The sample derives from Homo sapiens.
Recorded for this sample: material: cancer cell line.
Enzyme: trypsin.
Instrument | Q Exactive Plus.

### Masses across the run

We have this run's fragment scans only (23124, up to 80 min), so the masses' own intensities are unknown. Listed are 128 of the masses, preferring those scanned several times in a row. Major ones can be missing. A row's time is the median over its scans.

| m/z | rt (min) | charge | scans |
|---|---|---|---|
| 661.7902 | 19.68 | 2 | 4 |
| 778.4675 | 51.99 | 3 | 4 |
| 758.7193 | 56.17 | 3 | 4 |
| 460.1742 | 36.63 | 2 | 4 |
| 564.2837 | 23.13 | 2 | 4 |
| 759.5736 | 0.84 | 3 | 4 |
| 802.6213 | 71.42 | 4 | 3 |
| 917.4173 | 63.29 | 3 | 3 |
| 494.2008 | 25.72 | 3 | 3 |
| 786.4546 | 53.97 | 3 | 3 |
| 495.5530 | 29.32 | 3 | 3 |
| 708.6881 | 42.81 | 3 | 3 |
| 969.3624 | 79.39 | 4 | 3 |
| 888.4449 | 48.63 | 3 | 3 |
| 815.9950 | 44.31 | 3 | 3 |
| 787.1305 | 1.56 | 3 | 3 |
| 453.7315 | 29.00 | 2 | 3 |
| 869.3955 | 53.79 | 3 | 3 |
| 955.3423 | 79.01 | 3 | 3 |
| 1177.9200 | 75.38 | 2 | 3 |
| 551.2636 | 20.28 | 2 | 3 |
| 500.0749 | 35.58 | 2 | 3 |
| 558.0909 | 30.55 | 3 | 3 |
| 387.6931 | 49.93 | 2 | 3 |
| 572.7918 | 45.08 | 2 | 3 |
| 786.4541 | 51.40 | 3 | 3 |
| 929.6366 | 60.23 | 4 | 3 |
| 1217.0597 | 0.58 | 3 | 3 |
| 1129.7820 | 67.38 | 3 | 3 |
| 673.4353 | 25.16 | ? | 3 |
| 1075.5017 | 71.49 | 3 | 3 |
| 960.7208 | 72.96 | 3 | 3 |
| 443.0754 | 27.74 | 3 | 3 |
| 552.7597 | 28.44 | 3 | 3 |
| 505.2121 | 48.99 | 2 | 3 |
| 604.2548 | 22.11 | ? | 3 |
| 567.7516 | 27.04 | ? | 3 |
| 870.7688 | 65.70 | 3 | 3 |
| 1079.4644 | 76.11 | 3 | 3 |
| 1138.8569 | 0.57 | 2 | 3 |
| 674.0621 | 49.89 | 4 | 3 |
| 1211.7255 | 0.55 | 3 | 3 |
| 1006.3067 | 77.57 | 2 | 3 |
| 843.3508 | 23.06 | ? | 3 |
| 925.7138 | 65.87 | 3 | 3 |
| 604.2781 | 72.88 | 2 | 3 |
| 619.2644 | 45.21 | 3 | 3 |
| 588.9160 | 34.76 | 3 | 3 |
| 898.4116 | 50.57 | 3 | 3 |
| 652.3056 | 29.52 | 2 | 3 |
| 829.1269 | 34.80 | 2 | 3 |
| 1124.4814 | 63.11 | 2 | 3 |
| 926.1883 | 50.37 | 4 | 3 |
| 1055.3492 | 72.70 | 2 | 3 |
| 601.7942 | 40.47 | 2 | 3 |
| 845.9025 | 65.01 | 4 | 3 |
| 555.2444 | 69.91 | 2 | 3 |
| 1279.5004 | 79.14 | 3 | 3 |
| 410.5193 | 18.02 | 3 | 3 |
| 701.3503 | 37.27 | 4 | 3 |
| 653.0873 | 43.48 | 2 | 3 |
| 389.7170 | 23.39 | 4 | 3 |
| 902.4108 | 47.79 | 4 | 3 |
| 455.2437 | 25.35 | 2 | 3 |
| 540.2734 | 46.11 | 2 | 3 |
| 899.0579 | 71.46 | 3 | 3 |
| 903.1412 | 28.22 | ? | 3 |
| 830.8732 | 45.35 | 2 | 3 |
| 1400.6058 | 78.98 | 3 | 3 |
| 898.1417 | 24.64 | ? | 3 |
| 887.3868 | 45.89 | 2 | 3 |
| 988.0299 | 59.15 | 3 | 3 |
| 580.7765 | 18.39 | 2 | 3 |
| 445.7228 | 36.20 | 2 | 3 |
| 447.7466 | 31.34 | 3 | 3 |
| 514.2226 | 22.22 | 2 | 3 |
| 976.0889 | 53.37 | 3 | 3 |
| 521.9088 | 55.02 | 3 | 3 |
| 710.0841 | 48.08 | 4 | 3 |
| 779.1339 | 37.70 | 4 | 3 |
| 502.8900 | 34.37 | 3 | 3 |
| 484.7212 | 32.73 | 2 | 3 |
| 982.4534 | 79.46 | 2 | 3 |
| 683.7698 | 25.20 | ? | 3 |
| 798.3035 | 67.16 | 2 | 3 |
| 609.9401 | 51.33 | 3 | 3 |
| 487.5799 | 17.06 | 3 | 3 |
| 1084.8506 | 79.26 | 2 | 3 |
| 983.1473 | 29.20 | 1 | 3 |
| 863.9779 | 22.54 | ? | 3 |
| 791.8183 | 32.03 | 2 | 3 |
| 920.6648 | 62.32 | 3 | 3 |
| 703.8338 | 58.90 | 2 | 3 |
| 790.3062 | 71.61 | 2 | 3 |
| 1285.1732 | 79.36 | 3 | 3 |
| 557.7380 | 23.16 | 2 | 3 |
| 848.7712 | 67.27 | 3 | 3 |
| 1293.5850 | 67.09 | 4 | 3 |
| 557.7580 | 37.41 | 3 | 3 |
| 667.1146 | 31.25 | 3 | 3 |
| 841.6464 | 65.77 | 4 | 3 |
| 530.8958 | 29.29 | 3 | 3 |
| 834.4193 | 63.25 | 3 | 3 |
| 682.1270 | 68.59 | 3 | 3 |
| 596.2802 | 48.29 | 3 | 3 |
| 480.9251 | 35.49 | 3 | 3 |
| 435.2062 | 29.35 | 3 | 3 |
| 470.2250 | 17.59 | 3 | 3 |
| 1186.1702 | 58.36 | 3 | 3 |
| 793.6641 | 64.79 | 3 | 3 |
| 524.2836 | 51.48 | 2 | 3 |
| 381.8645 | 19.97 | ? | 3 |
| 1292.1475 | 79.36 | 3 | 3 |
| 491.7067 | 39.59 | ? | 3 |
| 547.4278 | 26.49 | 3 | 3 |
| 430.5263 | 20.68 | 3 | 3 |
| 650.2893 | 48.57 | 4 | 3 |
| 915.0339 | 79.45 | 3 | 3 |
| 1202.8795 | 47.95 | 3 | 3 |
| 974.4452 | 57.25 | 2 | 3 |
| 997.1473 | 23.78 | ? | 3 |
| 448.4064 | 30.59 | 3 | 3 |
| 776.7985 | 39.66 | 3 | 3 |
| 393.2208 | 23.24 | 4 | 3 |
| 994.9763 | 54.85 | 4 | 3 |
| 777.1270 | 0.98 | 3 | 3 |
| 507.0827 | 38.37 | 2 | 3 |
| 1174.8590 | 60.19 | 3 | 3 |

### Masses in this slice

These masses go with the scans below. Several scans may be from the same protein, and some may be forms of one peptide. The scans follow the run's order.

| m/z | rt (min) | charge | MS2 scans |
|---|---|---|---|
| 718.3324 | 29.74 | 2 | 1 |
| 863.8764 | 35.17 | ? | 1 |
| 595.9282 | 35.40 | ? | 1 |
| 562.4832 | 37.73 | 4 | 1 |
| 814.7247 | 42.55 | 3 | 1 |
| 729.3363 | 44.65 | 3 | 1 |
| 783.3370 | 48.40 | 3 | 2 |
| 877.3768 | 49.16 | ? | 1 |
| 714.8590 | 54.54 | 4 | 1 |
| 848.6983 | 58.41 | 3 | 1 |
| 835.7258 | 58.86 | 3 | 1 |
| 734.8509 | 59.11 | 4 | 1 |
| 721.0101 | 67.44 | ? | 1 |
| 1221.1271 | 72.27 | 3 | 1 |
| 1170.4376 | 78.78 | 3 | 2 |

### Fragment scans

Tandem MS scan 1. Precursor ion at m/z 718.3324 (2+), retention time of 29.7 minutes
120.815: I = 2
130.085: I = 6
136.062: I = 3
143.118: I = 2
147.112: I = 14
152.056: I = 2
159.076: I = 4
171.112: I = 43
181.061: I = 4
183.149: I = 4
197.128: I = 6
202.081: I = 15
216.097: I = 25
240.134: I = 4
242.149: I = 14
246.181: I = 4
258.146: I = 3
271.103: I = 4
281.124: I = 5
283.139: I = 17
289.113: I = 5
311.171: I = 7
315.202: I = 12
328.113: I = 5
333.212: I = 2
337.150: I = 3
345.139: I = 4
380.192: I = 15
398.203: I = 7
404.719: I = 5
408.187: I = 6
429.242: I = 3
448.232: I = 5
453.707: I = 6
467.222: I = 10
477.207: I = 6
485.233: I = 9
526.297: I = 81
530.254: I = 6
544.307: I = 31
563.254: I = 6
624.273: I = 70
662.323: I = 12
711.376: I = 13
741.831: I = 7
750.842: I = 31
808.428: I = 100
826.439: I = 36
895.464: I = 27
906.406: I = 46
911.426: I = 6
Peak annotations: 808.428 = y8-H3PO4, 526.297 = y5-H3PO4, 624.273 = y5, 906.406 = y8, 171.112 = b2, 895.464 = y9-H3PO4, 216.097 = internal GAS, 283.139 = internal PGQ, 380.192 = internal PGQP, 202.081 = internal SN, 147.112 = y1, 242.149 = b3, 711.376 = y7-H3PO4, 315.202 = y3-H3PO4, 311.171 = b4-H2O, 130.085 = y1-NH3, 453.707 = y8^2, 530.254 = b6, 289.113 = internal SNS, 404.719 = y8-H3PO4^2, 448.232 = y9-H3PO4^2, 246.181 = y2, 271.103 = internal SNS-H2O, 159.076 = internal AS, 429.242 = y4-H3PO4, 143.118 = a2
First choice: LGASNSPGQPNS(ph)VK (very strong)
From: RNA-binding protein 25 (RBM25, P49756)

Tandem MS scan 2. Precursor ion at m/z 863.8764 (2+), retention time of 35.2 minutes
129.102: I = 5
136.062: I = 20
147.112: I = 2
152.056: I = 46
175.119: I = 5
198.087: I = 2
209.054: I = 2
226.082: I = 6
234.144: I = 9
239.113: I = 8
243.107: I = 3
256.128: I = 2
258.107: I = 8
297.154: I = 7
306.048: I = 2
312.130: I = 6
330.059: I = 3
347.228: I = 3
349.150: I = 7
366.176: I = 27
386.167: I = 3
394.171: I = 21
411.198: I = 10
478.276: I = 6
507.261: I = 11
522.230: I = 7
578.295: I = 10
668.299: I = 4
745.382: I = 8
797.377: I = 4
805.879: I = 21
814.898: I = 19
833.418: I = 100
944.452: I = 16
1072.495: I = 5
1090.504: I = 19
Peak annotations: 833.418 = y8, 1090.504 = y10, 944.452 = y9-NH3, 507.261 = y4, 411.198 = b4-H3PO4, 578.295 = y5, 234.144 = y2, 258.107 = internal QE, 226.082 = b2-NH3, 312.130 = b3-H3PO4, 129.102 = y1-H2O, 1072.495 = y10-H2O, 668.299 = b6-H3PO4, 243.107 = b2, 386.167 = internal QEQ, 347.228 = y3, 256.128 = internal PGT, 147.112 = y1
First choice: QNS(ph)VQEQPGTAC(cam)LSK (very strong)
From: Anillin (ANLN, Q9NQW6)

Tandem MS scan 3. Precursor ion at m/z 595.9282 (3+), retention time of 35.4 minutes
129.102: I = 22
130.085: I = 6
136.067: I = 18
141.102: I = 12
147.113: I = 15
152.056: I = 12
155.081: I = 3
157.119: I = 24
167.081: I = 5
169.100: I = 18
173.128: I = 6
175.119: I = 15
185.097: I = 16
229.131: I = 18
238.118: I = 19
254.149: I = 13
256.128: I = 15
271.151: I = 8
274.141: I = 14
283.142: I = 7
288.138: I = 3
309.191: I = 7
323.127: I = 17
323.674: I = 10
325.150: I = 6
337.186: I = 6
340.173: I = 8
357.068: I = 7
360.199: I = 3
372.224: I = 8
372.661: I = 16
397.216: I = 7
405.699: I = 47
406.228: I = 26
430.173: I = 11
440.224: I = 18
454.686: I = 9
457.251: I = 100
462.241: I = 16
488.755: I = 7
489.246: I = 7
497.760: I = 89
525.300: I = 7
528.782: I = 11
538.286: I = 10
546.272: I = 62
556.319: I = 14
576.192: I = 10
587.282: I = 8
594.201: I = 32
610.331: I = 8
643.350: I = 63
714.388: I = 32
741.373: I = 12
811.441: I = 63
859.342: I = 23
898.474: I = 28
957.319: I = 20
Peak annotations: 457.251 = y4, 811.441 = y8, 643.350 = y6, 714.388 = y7, 594.201 = b5-H3PO4, 898.474 = y9, 406.228 = y8^2, 957.319 = b8-H2O, 238.118 = internal SPA-H2O, 440.224 = y4-NH3, 229.131 = y4^2, 256.128 = internal SPA, 175.119 = y1, 556.319 = y5, 254.149 = internal VPG, 340.173 = b3-H3PO4, 271.151 = b2, 397.216 = y8-H2O^2, 283.142 = internal PGQ, 155.081 = internal PG, 360.199 = y3
First choice: RNS(ph)SS(ph)PVSPASVPGQR (weak) or RNSS(ph)S(ph)PVSPASVPGQR (very weak) or RNS(ph)S(ph)SPVSPASVPGQR (very weak)
From: Probable E3 ubiquitin-protein ligase IRF2BPL (IRF2BPL, Q9H1B7)

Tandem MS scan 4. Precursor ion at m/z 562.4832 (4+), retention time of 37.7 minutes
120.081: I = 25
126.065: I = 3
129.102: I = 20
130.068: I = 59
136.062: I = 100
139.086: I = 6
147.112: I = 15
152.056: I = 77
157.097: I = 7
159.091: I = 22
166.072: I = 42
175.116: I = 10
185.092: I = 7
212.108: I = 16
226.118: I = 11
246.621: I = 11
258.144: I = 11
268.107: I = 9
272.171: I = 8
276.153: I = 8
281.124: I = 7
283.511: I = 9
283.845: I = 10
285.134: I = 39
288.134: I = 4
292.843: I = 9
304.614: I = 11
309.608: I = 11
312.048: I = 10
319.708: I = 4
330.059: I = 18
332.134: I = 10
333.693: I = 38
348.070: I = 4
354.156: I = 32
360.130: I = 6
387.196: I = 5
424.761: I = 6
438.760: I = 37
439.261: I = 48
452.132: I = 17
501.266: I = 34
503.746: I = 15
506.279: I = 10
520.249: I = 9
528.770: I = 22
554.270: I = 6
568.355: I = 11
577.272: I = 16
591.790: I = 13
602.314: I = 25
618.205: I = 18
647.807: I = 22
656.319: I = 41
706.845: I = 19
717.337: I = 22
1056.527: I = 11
Peak annotations: 130.068 = y2-NH3^2, 656.319 = y11-H3PO4^2, 285.134 = b2, 501.266 = y4, 354.156 = b3-H3PO4, 602.314 = y5, 120.081 = imm F, 717.337 = y6, 528.770 = y9^2, 159.091 = imm W, 129.102 = y1-H2O, 706.845 = y12-H3PO4^2, 618.205 = b5-H2O, 452.132 = b3, 147.112 = y1, 1056.527 = y9, 258.144 = y2-H2O, 226.118 = internal PQ, 309.608 = b5-H2O^2, 520.249 = y9-NH3^2, 276.153 = y2, 157.097 = internal PS-CO, 185.092 = internal PS, 360.130 = b6-H2O^2, 288.134 = internal TW
First choice: FHS(ph)PSTTWS(ph)PNKDTPQEK (strong)
From: Protein SCAF11 (SCAF11, Q99590)

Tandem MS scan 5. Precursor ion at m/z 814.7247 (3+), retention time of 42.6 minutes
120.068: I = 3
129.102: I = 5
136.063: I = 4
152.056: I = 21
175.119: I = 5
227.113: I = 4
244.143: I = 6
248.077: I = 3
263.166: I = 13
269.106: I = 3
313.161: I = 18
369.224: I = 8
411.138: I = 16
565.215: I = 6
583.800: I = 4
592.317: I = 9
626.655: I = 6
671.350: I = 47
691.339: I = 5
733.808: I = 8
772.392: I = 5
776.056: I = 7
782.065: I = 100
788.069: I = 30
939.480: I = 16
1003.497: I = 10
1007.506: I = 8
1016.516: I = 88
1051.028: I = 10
Peak annotations: 782.065 = precursor-H3PO4^3, 1016.516 = y19^2, 671.350 = y12^2, 313.161 = b3-H3PO4, 411.138 = b3, 939.480 = y17^2, 263.166 = y4^2, 1051.028 = y20-H3PO4^2, 1003.497 = b10-H3PO4, 592.317 = y10^2, 369.224 = y3, 1007.506 = y19-H2O^2, 565.215 = b5, 244.143 = b2, 175.119 = y1, 583.800 = y10-NH3^2, 227.113 = b2-NH3
First choice: SRS(ph)PGPPQVDGTPTMSLERPPR (strong)
From: Phosphoinositide 3-kinase adapter protein 1 (PIK3AP1, Q6ZUJ8)

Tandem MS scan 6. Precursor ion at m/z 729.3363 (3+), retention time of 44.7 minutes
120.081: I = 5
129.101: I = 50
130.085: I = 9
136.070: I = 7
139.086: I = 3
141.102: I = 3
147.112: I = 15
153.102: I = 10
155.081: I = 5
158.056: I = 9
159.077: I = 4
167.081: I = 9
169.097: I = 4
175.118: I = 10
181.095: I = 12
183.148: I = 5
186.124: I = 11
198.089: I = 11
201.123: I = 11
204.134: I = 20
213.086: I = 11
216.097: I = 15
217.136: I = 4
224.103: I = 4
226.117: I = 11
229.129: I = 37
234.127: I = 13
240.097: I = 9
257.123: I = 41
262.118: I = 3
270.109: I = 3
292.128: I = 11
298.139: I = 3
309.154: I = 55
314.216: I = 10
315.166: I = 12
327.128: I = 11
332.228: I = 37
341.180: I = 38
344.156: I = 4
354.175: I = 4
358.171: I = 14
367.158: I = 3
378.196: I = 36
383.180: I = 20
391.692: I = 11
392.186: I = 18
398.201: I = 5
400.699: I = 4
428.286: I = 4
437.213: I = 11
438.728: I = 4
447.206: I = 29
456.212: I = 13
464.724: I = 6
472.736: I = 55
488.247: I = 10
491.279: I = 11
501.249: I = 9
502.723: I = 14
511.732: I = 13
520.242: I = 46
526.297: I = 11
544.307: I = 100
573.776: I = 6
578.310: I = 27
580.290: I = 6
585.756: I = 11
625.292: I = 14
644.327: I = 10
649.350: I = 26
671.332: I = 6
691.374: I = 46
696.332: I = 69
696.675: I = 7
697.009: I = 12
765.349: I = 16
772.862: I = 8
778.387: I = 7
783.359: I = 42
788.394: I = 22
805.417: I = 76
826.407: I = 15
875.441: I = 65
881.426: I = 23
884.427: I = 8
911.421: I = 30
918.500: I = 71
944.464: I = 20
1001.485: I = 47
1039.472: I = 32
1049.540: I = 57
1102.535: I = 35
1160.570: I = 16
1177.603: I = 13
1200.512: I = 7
Peak annotations: 544.307 = y5, 805.417 = y7, 918.500 = y8, 696.332 = b7-H3PO4, 1049.540 = y9, 309.154 = b3-H3PO4, 129.101 = y1-H2O, 691.374 = y6, 783.359 = b8-H3PO4, 257.123 = internal QQ, 341.180 = internal PDK, 332.228 = y3, 229.129 = internal QQ-CO, 1039.472 = b10-H3PO4, 911.421 = b9-H3PO4, 881.426 = y16-H2O^2, 788.394 = y7-NH3, 204.134 = y2, 1160.570 = y10-NH3, 147.112 = y1, 216.097 = internal SQ, 826.407 = y15^2, 358.171 = internal QQT, 625.292 = b6-H3PO4, 1177.603 = y10, 181.095 = b2-H3PO4, 697.009 = precursor-H3PO4^3 13C, 226.117 = internal PQ, 437.213 = b4-H3PO4, 526.297 = y5-H2O, 186.124 = y2-H2O, 213.086 = internal PD, 644.327 = y11-H2O^2, 314.216 = y3-H2O, 488.247 = internal FPDK, 130.085 = y1-NH3, 501.249 = internal QQML, 696.675 = precursor-H3PO4^3, 398.201 = internal PDKG, 120.081 = imm F, 344.156 = internal SQQ, 159.077 = internal SA, 354.175 = internal PQQ, 262.118 = internal NF
First choice: T(ph)PQQTSASQQMLNFPDKGK (very strong)
From: SWI/SNF complex subunit SMARCC2 (SMARCC2, Q8TAQ2)

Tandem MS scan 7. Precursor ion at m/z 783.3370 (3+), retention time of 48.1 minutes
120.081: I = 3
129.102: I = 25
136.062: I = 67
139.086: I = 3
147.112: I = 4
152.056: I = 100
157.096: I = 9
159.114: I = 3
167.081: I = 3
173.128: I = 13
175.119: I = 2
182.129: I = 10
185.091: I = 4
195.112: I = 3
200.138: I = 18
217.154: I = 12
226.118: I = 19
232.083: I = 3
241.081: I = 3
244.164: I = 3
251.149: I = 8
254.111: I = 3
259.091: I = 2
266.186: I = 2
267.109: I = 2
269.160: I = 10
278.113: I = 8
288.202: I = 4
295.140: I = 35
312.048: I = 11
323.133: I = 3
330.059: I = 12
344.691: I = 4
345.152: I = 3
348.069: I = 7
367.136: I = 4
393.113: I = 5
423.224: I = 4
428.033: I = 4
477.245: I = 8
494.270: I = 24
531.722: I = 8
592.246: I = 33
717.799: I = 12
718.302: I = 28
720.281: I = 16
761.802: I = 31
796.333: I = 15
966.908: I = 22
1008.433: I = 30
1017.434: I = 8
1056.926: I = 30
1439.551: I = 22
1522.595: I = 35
Peak annotations: no ion series assigned
First choice: none found

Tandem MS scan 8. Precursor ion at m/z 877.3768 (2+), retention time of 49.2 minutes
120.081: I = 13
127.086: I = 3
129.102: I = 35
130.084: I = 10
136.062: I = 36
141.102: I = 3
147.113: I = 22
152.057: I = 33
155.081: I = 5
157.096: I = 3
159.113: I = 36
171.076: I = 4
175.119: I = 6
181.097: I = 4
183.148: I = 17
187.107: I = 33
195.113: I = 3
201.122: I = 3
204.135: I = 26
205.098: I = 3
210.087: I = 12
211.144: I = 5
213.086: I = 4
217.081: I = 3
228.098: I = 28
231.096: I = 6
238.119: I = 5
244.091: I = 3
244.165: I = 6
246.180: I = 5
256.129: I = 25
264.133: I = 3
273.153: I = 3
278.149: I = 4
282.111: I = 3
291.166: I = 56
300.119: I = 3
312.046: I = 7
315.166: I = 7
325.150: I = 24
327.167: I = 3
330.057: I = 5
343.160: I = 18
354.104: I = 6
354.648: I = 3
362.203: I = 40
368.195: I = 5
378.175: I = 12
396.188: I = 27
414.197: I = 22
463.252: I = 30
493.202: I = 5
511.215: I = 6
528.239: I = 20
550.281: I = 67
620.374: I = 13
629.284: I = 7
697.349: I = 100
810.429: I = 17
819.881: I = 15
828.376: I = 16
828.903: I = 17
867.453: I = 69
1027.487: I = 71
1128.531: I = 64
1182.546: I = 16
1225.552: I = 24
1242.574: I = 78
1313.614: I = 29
Peak annotations: 697.349 = y7, 1242.574 = y12, 1027.487 = y10, 867.453 = y9, 550.281 = y6, 1128.531 = y11, 291.166 = y3, 362.203 = y4, 159.113 = a2, 129.102 = y1-H2O, 187.107 = b2, 463.252 = y5, 1313.614 = y13, 204.135 = y2, 256.129 = b3-H3PO4, 1225.552 = y12-NH3, 414.197 = b5-H3PO4, 147.113 = y1, 528.239 = b6-H3PO4, 343.160 = b4-H3PO4, 810.429 = y8, 120.081 = imm F, 130.084 = y1-NH3, 629.284 = b7-H3PO4, 354.104 = b3, 273.153 = y3-H2O
First choice: SVS(ph)SANTC(cam)GIFSTASGK (strong)
From: Breast cancer type 2 susceptibility protein (BRCA2, P51587)

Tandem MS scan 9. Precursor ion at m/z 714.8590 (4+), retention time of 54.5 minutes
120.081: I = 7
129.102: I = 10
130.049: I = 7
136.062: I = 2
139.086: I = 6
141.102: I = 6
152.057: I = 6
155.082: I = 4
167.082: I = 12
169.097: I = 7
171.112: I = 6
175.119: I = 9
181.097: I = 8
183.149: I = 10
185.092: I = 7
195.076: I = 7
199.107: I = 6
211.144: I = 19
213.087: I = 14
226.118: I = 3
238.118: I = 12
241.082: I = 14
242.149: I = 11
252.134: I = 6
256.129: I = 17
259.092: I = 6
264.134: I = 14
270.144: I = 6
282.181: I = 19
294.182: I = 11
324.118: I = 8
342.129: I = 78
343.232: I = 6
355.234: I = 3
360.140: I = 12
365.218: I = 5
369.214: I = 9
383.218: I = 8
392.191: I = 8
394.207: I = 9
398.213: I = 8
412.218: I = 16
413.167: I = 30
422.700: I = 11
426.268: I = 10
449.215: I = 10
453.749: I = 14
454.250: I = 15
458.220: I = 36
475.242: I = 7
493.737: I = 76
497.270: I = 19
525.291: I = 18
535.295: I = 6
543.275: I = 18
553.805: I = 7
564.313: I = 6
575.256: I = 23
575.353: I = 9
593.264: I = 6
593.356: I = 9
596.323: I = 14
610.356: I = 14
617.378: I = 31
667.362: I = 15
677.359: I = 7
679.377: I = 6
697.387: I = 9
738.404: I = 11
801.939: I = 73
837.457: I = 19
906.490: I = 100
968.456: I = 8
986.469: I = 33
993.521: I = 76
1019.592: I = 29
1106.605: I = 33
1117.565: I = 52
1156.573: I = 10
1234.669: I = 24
Peak annotations: 906.490 = y10, 993.521 = y11, 801.939 = y17^2, 986.469 = b13-H3PO4, 1106.605 = y12, 1234.669 = y13, 497.270 = y11^2, 837.457 = y18^2, 525.291 = y5, 256.129 = internal APS, 454.250 = y4, 667.362 = y7, 264.134 = b3-H2O, 453.749 = y10^2, 610.356 = internal PSALQL, 596.323 = y6, 238.118 = internal APS-H2O, 167.082 = b2-H2O, 242.149 = internal LQ, 738.404 = y8, 449.215 = b6-H2O, 1156.573 = b15-H3PO4, 426.268 = internal ALQL, 175.119 = y1, 394.207 = internal PPGAA, 369.214 = internal PSAL, 383.218 = y3, 392.191 = b5-H2O, 169.097 = internal AP, 185.092 = b2, 553.805 = y12^2, 252.134 = internal PPG, 593.264 = b8-H3PO4, 141.102 = internal AP-CO, 171.112 = internal AV, 155.082 = internal PG, 355.234 = internal LQL, 226.118 = internal PGA
First choice: SPPGAGGS(ph)PPGAAVAPSALQLSPAAAAAAAHR (moderate) or S(ph)PPGAGGSPPGAAVAPSALQLSPAAAAAAAHR (very weak)
From: Iroquois-class homeodomain protein IRX-3 (IRX3, P78415)

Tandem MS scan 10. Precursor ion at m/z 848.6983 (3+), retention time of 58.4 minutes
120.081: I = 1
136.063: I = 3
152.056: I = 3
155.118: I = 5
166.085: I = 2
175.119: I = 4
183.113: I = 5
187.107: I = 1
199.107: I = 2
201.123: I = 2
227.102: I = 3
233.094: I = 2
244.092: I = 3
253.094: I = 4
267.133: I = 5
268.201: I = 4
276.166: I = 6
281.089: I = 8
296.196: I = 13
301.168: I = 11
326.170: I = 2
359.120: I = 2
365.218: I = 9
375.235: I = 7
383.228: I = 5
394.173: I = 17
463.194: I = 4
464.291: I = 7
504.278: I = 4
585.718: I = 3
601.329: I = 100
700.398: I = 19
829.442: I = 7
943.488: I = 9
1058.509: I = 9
Peak annotations: 601.329 = y5, 700.398 = y6, 394.173 = b3, 296.196 = b3-H3PO4, 301.168 = y5^2, 1058.509 = y9, 943.488 = y8, 281.089 = b2, 375.235 = y3, 829.442 = y7, 276.166 = y2, 383.228 = b4-H3PO4, 183.113 = b2-H3PO4, 175.119 = y1, 463.194 = b4-H2O, 504.278 = y4, 253.094 = a2, 227.102 = internal PE, 244.092 = internal NE, 359.120 = internal DNE, 326.170 = internal EVP, 201.123 = internal LS, 199.107 = internal PE-CO, 187.107 = internal SV
First choice: S(ph)LLSVSSGMEGDNEDNEVPEVTR (very strong)
From: Phosphoinositide 3-kinase adapter protein 1 (PIK3AP1, Q6ZUJ8)

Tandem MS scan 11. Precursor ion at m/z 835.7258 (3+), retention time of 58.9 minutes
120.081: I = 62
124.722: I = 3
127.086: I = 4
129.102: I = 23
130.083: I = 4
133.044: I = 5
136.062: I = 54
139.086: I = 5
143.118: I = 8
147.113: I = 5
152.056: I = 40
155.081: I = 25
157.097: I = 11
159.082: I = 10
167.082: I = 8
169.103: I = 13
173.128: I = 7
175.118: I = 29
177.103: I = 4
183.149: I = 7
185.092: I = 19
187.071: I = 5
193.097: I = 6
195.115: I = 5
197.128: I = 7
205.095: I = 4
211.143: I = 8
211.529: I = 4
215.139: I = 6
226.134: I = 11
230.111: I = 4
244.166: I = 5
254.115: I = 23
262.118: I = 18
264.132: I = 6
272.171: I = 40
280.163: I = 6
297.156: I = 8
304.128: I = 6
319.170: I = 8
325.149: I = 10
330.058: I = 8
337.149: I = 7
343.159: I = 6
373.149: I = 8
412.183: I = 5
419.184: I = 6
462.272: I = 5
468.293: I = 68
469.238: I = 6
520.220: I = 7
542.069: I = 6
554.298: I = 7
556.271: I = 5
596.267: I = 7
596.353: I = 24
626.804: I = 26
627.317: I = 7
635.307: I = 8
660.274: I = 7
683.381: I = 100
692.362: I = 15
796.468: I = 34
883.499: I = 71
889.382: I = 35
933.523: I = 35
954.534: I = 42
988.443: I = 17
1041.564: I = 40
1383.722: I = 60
Peak annotations: 683.381 = y6, 883.499 = y8, 468.293 = y4, 120.081 = imm F, 1383.722 = y14, 954.534 = y9, 272.171 = y2, 1041.564 = y10, 796.468 = y7, 175.118 = y1, 596.353 = y5, 185.092 = internal PS, 692.362 = y14^2, 157.097 = internal PS-CO, 226.134 = y4-NH3^2, 167.082 = internal PS-H2O, 197.128 = internal VP, 343.159 = internal PSSA, 304.128 = b3-H2O, 230.111 = internal AGT
First choice: SSFS(ph)FSAGTAVPSSASASLSQPVPR (very weak) or SSFSFS(ph)AGTAVPSSASASLSQPVPR (very weak) or S(ph)SFSFSAGTAVPSSASASLSQPVPR (very weak) or SS(ph)FSFSAGTAVPSSASASLSQPVPR (very weak)
From: Lysine-specific demethylase RSBN1L (RSBN1L, Q6PCB5)

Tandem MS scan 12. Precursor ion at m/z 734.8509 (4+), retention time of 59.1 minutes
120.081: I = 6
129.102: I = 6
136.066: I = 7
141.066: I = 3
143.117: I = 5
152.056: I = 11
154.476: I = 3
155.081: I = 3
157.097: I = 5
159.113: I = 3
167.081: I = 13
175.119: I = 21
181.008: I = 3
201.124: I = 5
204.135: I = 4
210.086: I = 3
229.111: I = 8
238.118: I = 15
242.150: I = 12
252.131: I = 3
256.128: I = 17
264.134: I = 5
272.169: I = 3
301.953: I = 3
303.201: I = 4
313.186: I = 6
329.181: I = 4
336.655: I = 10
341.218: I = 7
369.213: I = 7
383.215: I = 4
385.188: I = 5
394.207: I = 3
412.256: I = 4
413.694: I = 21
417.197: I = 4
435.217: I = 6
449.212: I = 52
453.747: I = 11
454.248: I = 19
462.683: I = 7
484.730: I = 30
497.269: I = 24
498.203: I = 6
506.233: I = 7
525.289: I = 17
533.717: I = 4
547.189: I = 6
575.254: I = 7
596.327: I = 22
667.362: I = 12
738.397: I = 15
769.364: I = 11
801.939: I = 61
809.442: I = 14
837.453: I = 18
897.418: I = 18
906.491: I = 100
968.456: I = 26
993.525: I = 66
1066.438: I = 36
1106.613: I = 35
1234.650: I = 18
Peak annotations: 906.491 = y10, 993.525 = y11, 801.939 = y17^2, 449.212 = b6-H3PO4, 1066.438 = b13-H3PO4, 1106.613 = y12, 497.269 = y11^2, 596.327 = y6, 175.119 = y1, 454.248 = y4, 837.453 = y18^2, 1234.650 = y13, 525.289 = y5, 256.128 = internal APS, 238.118 = internal APS-H2O, 738.397 = y8, 809.442 = y9, 167.081 = b2-H3PO4, 667.362 = y7, 242.150 = internal LQ, 453.747 = y10^2, 369.213 = internal PSAL, 506.233 = b7-H3PO4, 547.189 = b6, 313.186 = internal ALQ, 201.124 = internal LS, 264.134 = b3-H3PO4, 383.215 = y3, 329.181 = internal QLS, 155.081 = internal PG, 394.207 = internal PPGAA
First choice: S(ph)PPGAGGS(ph)PPGAAVAPSALQLSPAAAAAAAHR (very strong)
From: Iroquois-class homeodomain protein IRX-3 (IRX3, P78415)

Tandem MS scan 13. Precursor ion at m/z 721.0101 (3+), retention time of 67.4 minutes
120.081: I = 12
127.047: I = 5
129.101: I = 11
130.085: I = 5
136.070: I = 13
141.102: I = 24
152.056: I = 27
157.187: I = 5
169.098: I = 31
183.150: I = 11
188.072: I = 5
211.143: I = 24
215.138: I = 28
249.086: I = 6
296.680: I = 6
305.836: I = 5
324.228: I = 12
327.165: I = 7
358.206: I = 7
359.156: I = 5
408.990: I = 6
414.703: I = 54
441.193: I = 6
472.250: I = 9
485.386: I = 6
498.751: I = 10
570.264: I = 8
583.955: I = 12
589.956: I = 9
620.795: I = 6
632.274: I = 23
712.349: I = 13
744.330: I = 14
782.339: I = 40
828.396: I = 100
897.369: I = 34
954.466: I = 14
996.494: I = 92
Peak annotations: 828.396 = y7, 996.494 = y9, 414.703 = y7^2, 169.098 = internal PA, 211.143 = internal PL, 141.102 = internal PA-CO, 632.274 = y5, 744.330 = b8-H3PO4, 954.466 = b10-H3PO4, 324.228 = internal PLL, 183.150 = internal PL-CO, 129.101 = y1-H2O, 498.751 = y9^2, 472.250 = y4, 570.264 = b6-H2O, 358.206 = y3, 327.165 = b4-H2O, 130.085 = y1-NH3
First choice: GLSSGWSS(ph)PLLPAPVC(cam)NPNK (weak) or GLSS(ph)GWSSPLLPAPVC(cam)NPNK (very weak) or GLS(ph)SGWSSPLLPAPVC(cam)NPNK (very weak) or GLSSGWS(ph)SPLLPAPVC(cam)NPNK (very weak)
From: PAS domain-containing serine/threonine-protein kinase (PASK, Q96RG2)

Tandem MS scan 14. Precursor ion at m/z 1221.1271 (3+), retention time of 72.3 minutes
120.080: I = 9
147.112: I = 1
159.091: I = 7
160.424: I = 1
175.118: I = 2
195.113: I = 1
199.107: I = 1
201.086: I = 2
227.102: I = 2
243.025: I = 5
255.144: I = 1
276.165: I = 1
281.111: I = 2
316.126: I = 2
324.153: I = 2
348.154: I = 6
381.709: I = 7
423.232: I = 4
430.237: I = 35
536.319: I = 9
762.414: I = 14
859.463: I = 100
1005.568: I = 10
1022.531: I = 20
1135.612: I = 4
Peak annotations: 859.463 = y7, 430.237 = y7^2, 1022.531 = y8, 762.414 = y6, 536.319 = y4, 120.080 = imm F, 159.091 = imm W, 381.709 = y6^2, 348.154 = b3, 423.232 = y3, 1135.612 = y9, 324.153 = internal PPE, 227.102 = internal EP, 316.126 = internal WE, 175.118 = y1, 201.086 = b2, 276.165 = y2, 195.113 = internal PP, 199.107 = internal PT
First choice: EAFWEPTS(ph)SDEGGAASDDS(ph)MT(ph)DLYPPELFTR (very weak) or EAFWEPTSS(ph)DEGGAASDDS(ph)MT(ph)DLYPPELFTR (very weak) or EAFWEPTS(ph)SDEGGAAS(ph)DDSMT(ph)DLYPPELFTR (very weak) or EAFWEPTS(ph)S(ph)DEGGAASDDSMT(ph)DLYPPELFTR (very weak)
From: Surfeit locus protein 2 (SURF2, Q15527), if the peptide is right

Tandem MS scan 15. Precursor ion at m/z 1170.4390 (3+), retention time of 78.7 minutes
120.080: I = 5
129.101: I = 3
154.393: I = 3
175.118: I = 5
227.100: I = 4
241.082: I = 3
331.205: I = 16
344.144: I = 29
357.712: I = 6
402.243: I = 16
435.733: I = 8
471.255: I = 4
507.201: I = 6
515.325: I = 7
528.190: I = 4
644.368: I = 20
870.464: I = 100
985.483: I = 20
Peak annotations: 870.464 = y8, 344.144 = b3, 985.483 = y9, 644.368 = y6, 402.243 = y4, 331.205 = y3, 435.733 = y8^2, 515.325 = y5, 507.201 = b4, 175.118 = y1, 227.100 = internal PE
First choice: DDIYVS(ph)DVEDDGDDTS(ph)LDS(ph)DLDPEELAGVR (weak) or DDIYVS(ph)DVEDDGDDT(ph)SLDS(ph)DLDPEELAGVR (very weak) or DDIYVSDVEDDGDDT(ph)S(ph)LDS(ph)DLDPEELAGVR (very weak) or DDIYVS(ph)DVEDDGDDT(ph)S(ph)LDSDLDPEELAGVR (very weak)
From: pre-rRNA 2'-O-ribose RNA methyltransferase FTSJ3 (FTSJ3, Q8IY81), if the peptide is right

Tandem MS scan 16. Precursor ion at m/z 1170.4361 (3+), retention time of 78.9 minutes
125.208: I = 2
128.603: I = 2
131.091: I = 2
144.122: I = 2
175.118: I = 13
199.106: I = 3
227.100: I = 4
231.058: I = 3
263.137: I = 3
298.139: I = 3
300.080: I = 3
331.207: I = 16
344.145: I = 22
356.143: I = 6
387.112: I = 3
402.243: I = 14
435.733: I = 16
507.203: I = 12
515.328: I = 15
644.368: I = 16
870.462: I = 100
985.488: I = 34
Peak annotations: 870.462 = y8, 985.488 = y9, 344.145 = b3, 435.733 = y8^2, 644.368 = y6, 331.207 = y3, 515.328 = y5, 402.243 = y4, 175.118 = y1, 507.203 = b4, 356.143 = internal PEE, 227.100 = internal PE, 199.106 = internal PE-CO, 263.137 = internal YV, 231.058 = b2
First choice: DDIYVS(ph)DVEDDGDDTS(ph)LDS(ph)DLDPEELAGVR (weak) or DDIYVS(ph)DVEDDGDDT(ph)SLDS(ph)DLDPEELAGVR (very weak) or DDIYVSDVEDDGDDT(ph)S(ph)LDS(ph)DLDPEELAGVR (very weak) or DDIYVS(ph)DVEDDGDDT(ph)S(ph)LDSDLDPEELAGVR (very weak)
From: pre-rRNA 2'-O-ribose RNA methyltransferase FTSJ3 (FTSJ3, Q8IY81)

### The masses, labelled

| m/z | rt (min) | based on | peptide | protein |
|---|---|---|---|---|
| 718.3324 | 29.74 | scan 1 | LGASNSPGQPNS(ph)VK | RBM25 |
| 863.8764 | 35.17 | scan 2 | QNS(ph)VQEQPGTAC(cam)LSK | ANLN |
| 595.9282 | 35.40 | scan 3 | RNS(ph)SS(ph)PVSPASVPGQR (site uncertain) | IRF2BPL |
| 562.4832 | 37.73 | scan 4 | FHS(ph)PSTTWS(ph)PNKDTPQEK | SCAF11 |
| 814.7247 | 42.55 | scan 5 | SRS(ph)PGPPQVDGTPTMSLERPPR | PIK3AP1 |
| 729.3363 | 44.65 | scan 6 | T(ph)PQQTSASQQMLNFPDKGK | SMARCC2 |
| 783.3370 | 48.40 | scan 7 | unknown | - |
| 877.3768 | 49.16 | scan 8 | SVS(ph)SANTC(cam)GIFSTASGK | BRCA2 |
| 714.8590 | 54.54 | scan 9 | SPPGAGGS(ph)PPGAAVAPSALQLSPAAAAAAAHR (site uncertain) | IRX3 |
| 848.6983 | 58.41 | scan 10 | S(ph)LLSVSSGMEGDNEDNEVPEVTR | PIK3AP1 |
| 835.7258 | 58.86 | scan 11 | SSFS(ph)FSAGTAVPSSASASLSQPVPR (site uncertain) | RSBN1L |
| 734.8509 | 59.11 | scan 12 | S(ph)PPGAGGS(ph)PPGAAVAPSALQLSPAAAAAAAHR | IRX3 |
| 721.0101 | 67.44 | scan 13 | GLSSGWSS(ph)PLLPAPVC(cam)NPNK (site uncertain) | PASK |
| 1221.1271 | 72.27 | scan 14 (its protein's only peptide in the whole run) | EAFWEPTS(ph)SDEGGAASDDS(ph)MT(ph)DLYPPELFTR (only a guess) | SURF2, if the peptide is right (rests on one peptide) |
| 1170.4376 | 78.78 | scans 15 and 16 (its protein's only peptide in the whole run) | DDIYVS(ph)DVEDDGDDTS(ph)LDS(ph)DLDPEELAGVR (site uncertain) | FTSJ3 (rests on one peptide) |

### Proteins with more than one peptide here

- Scans 5 and 10: 2 peptides of Phosphoinositide 3-kinase adapter protein 1 (PIK3AP1, Q6ZUJ8). These scans cover residues 734-778 of its 805 residues.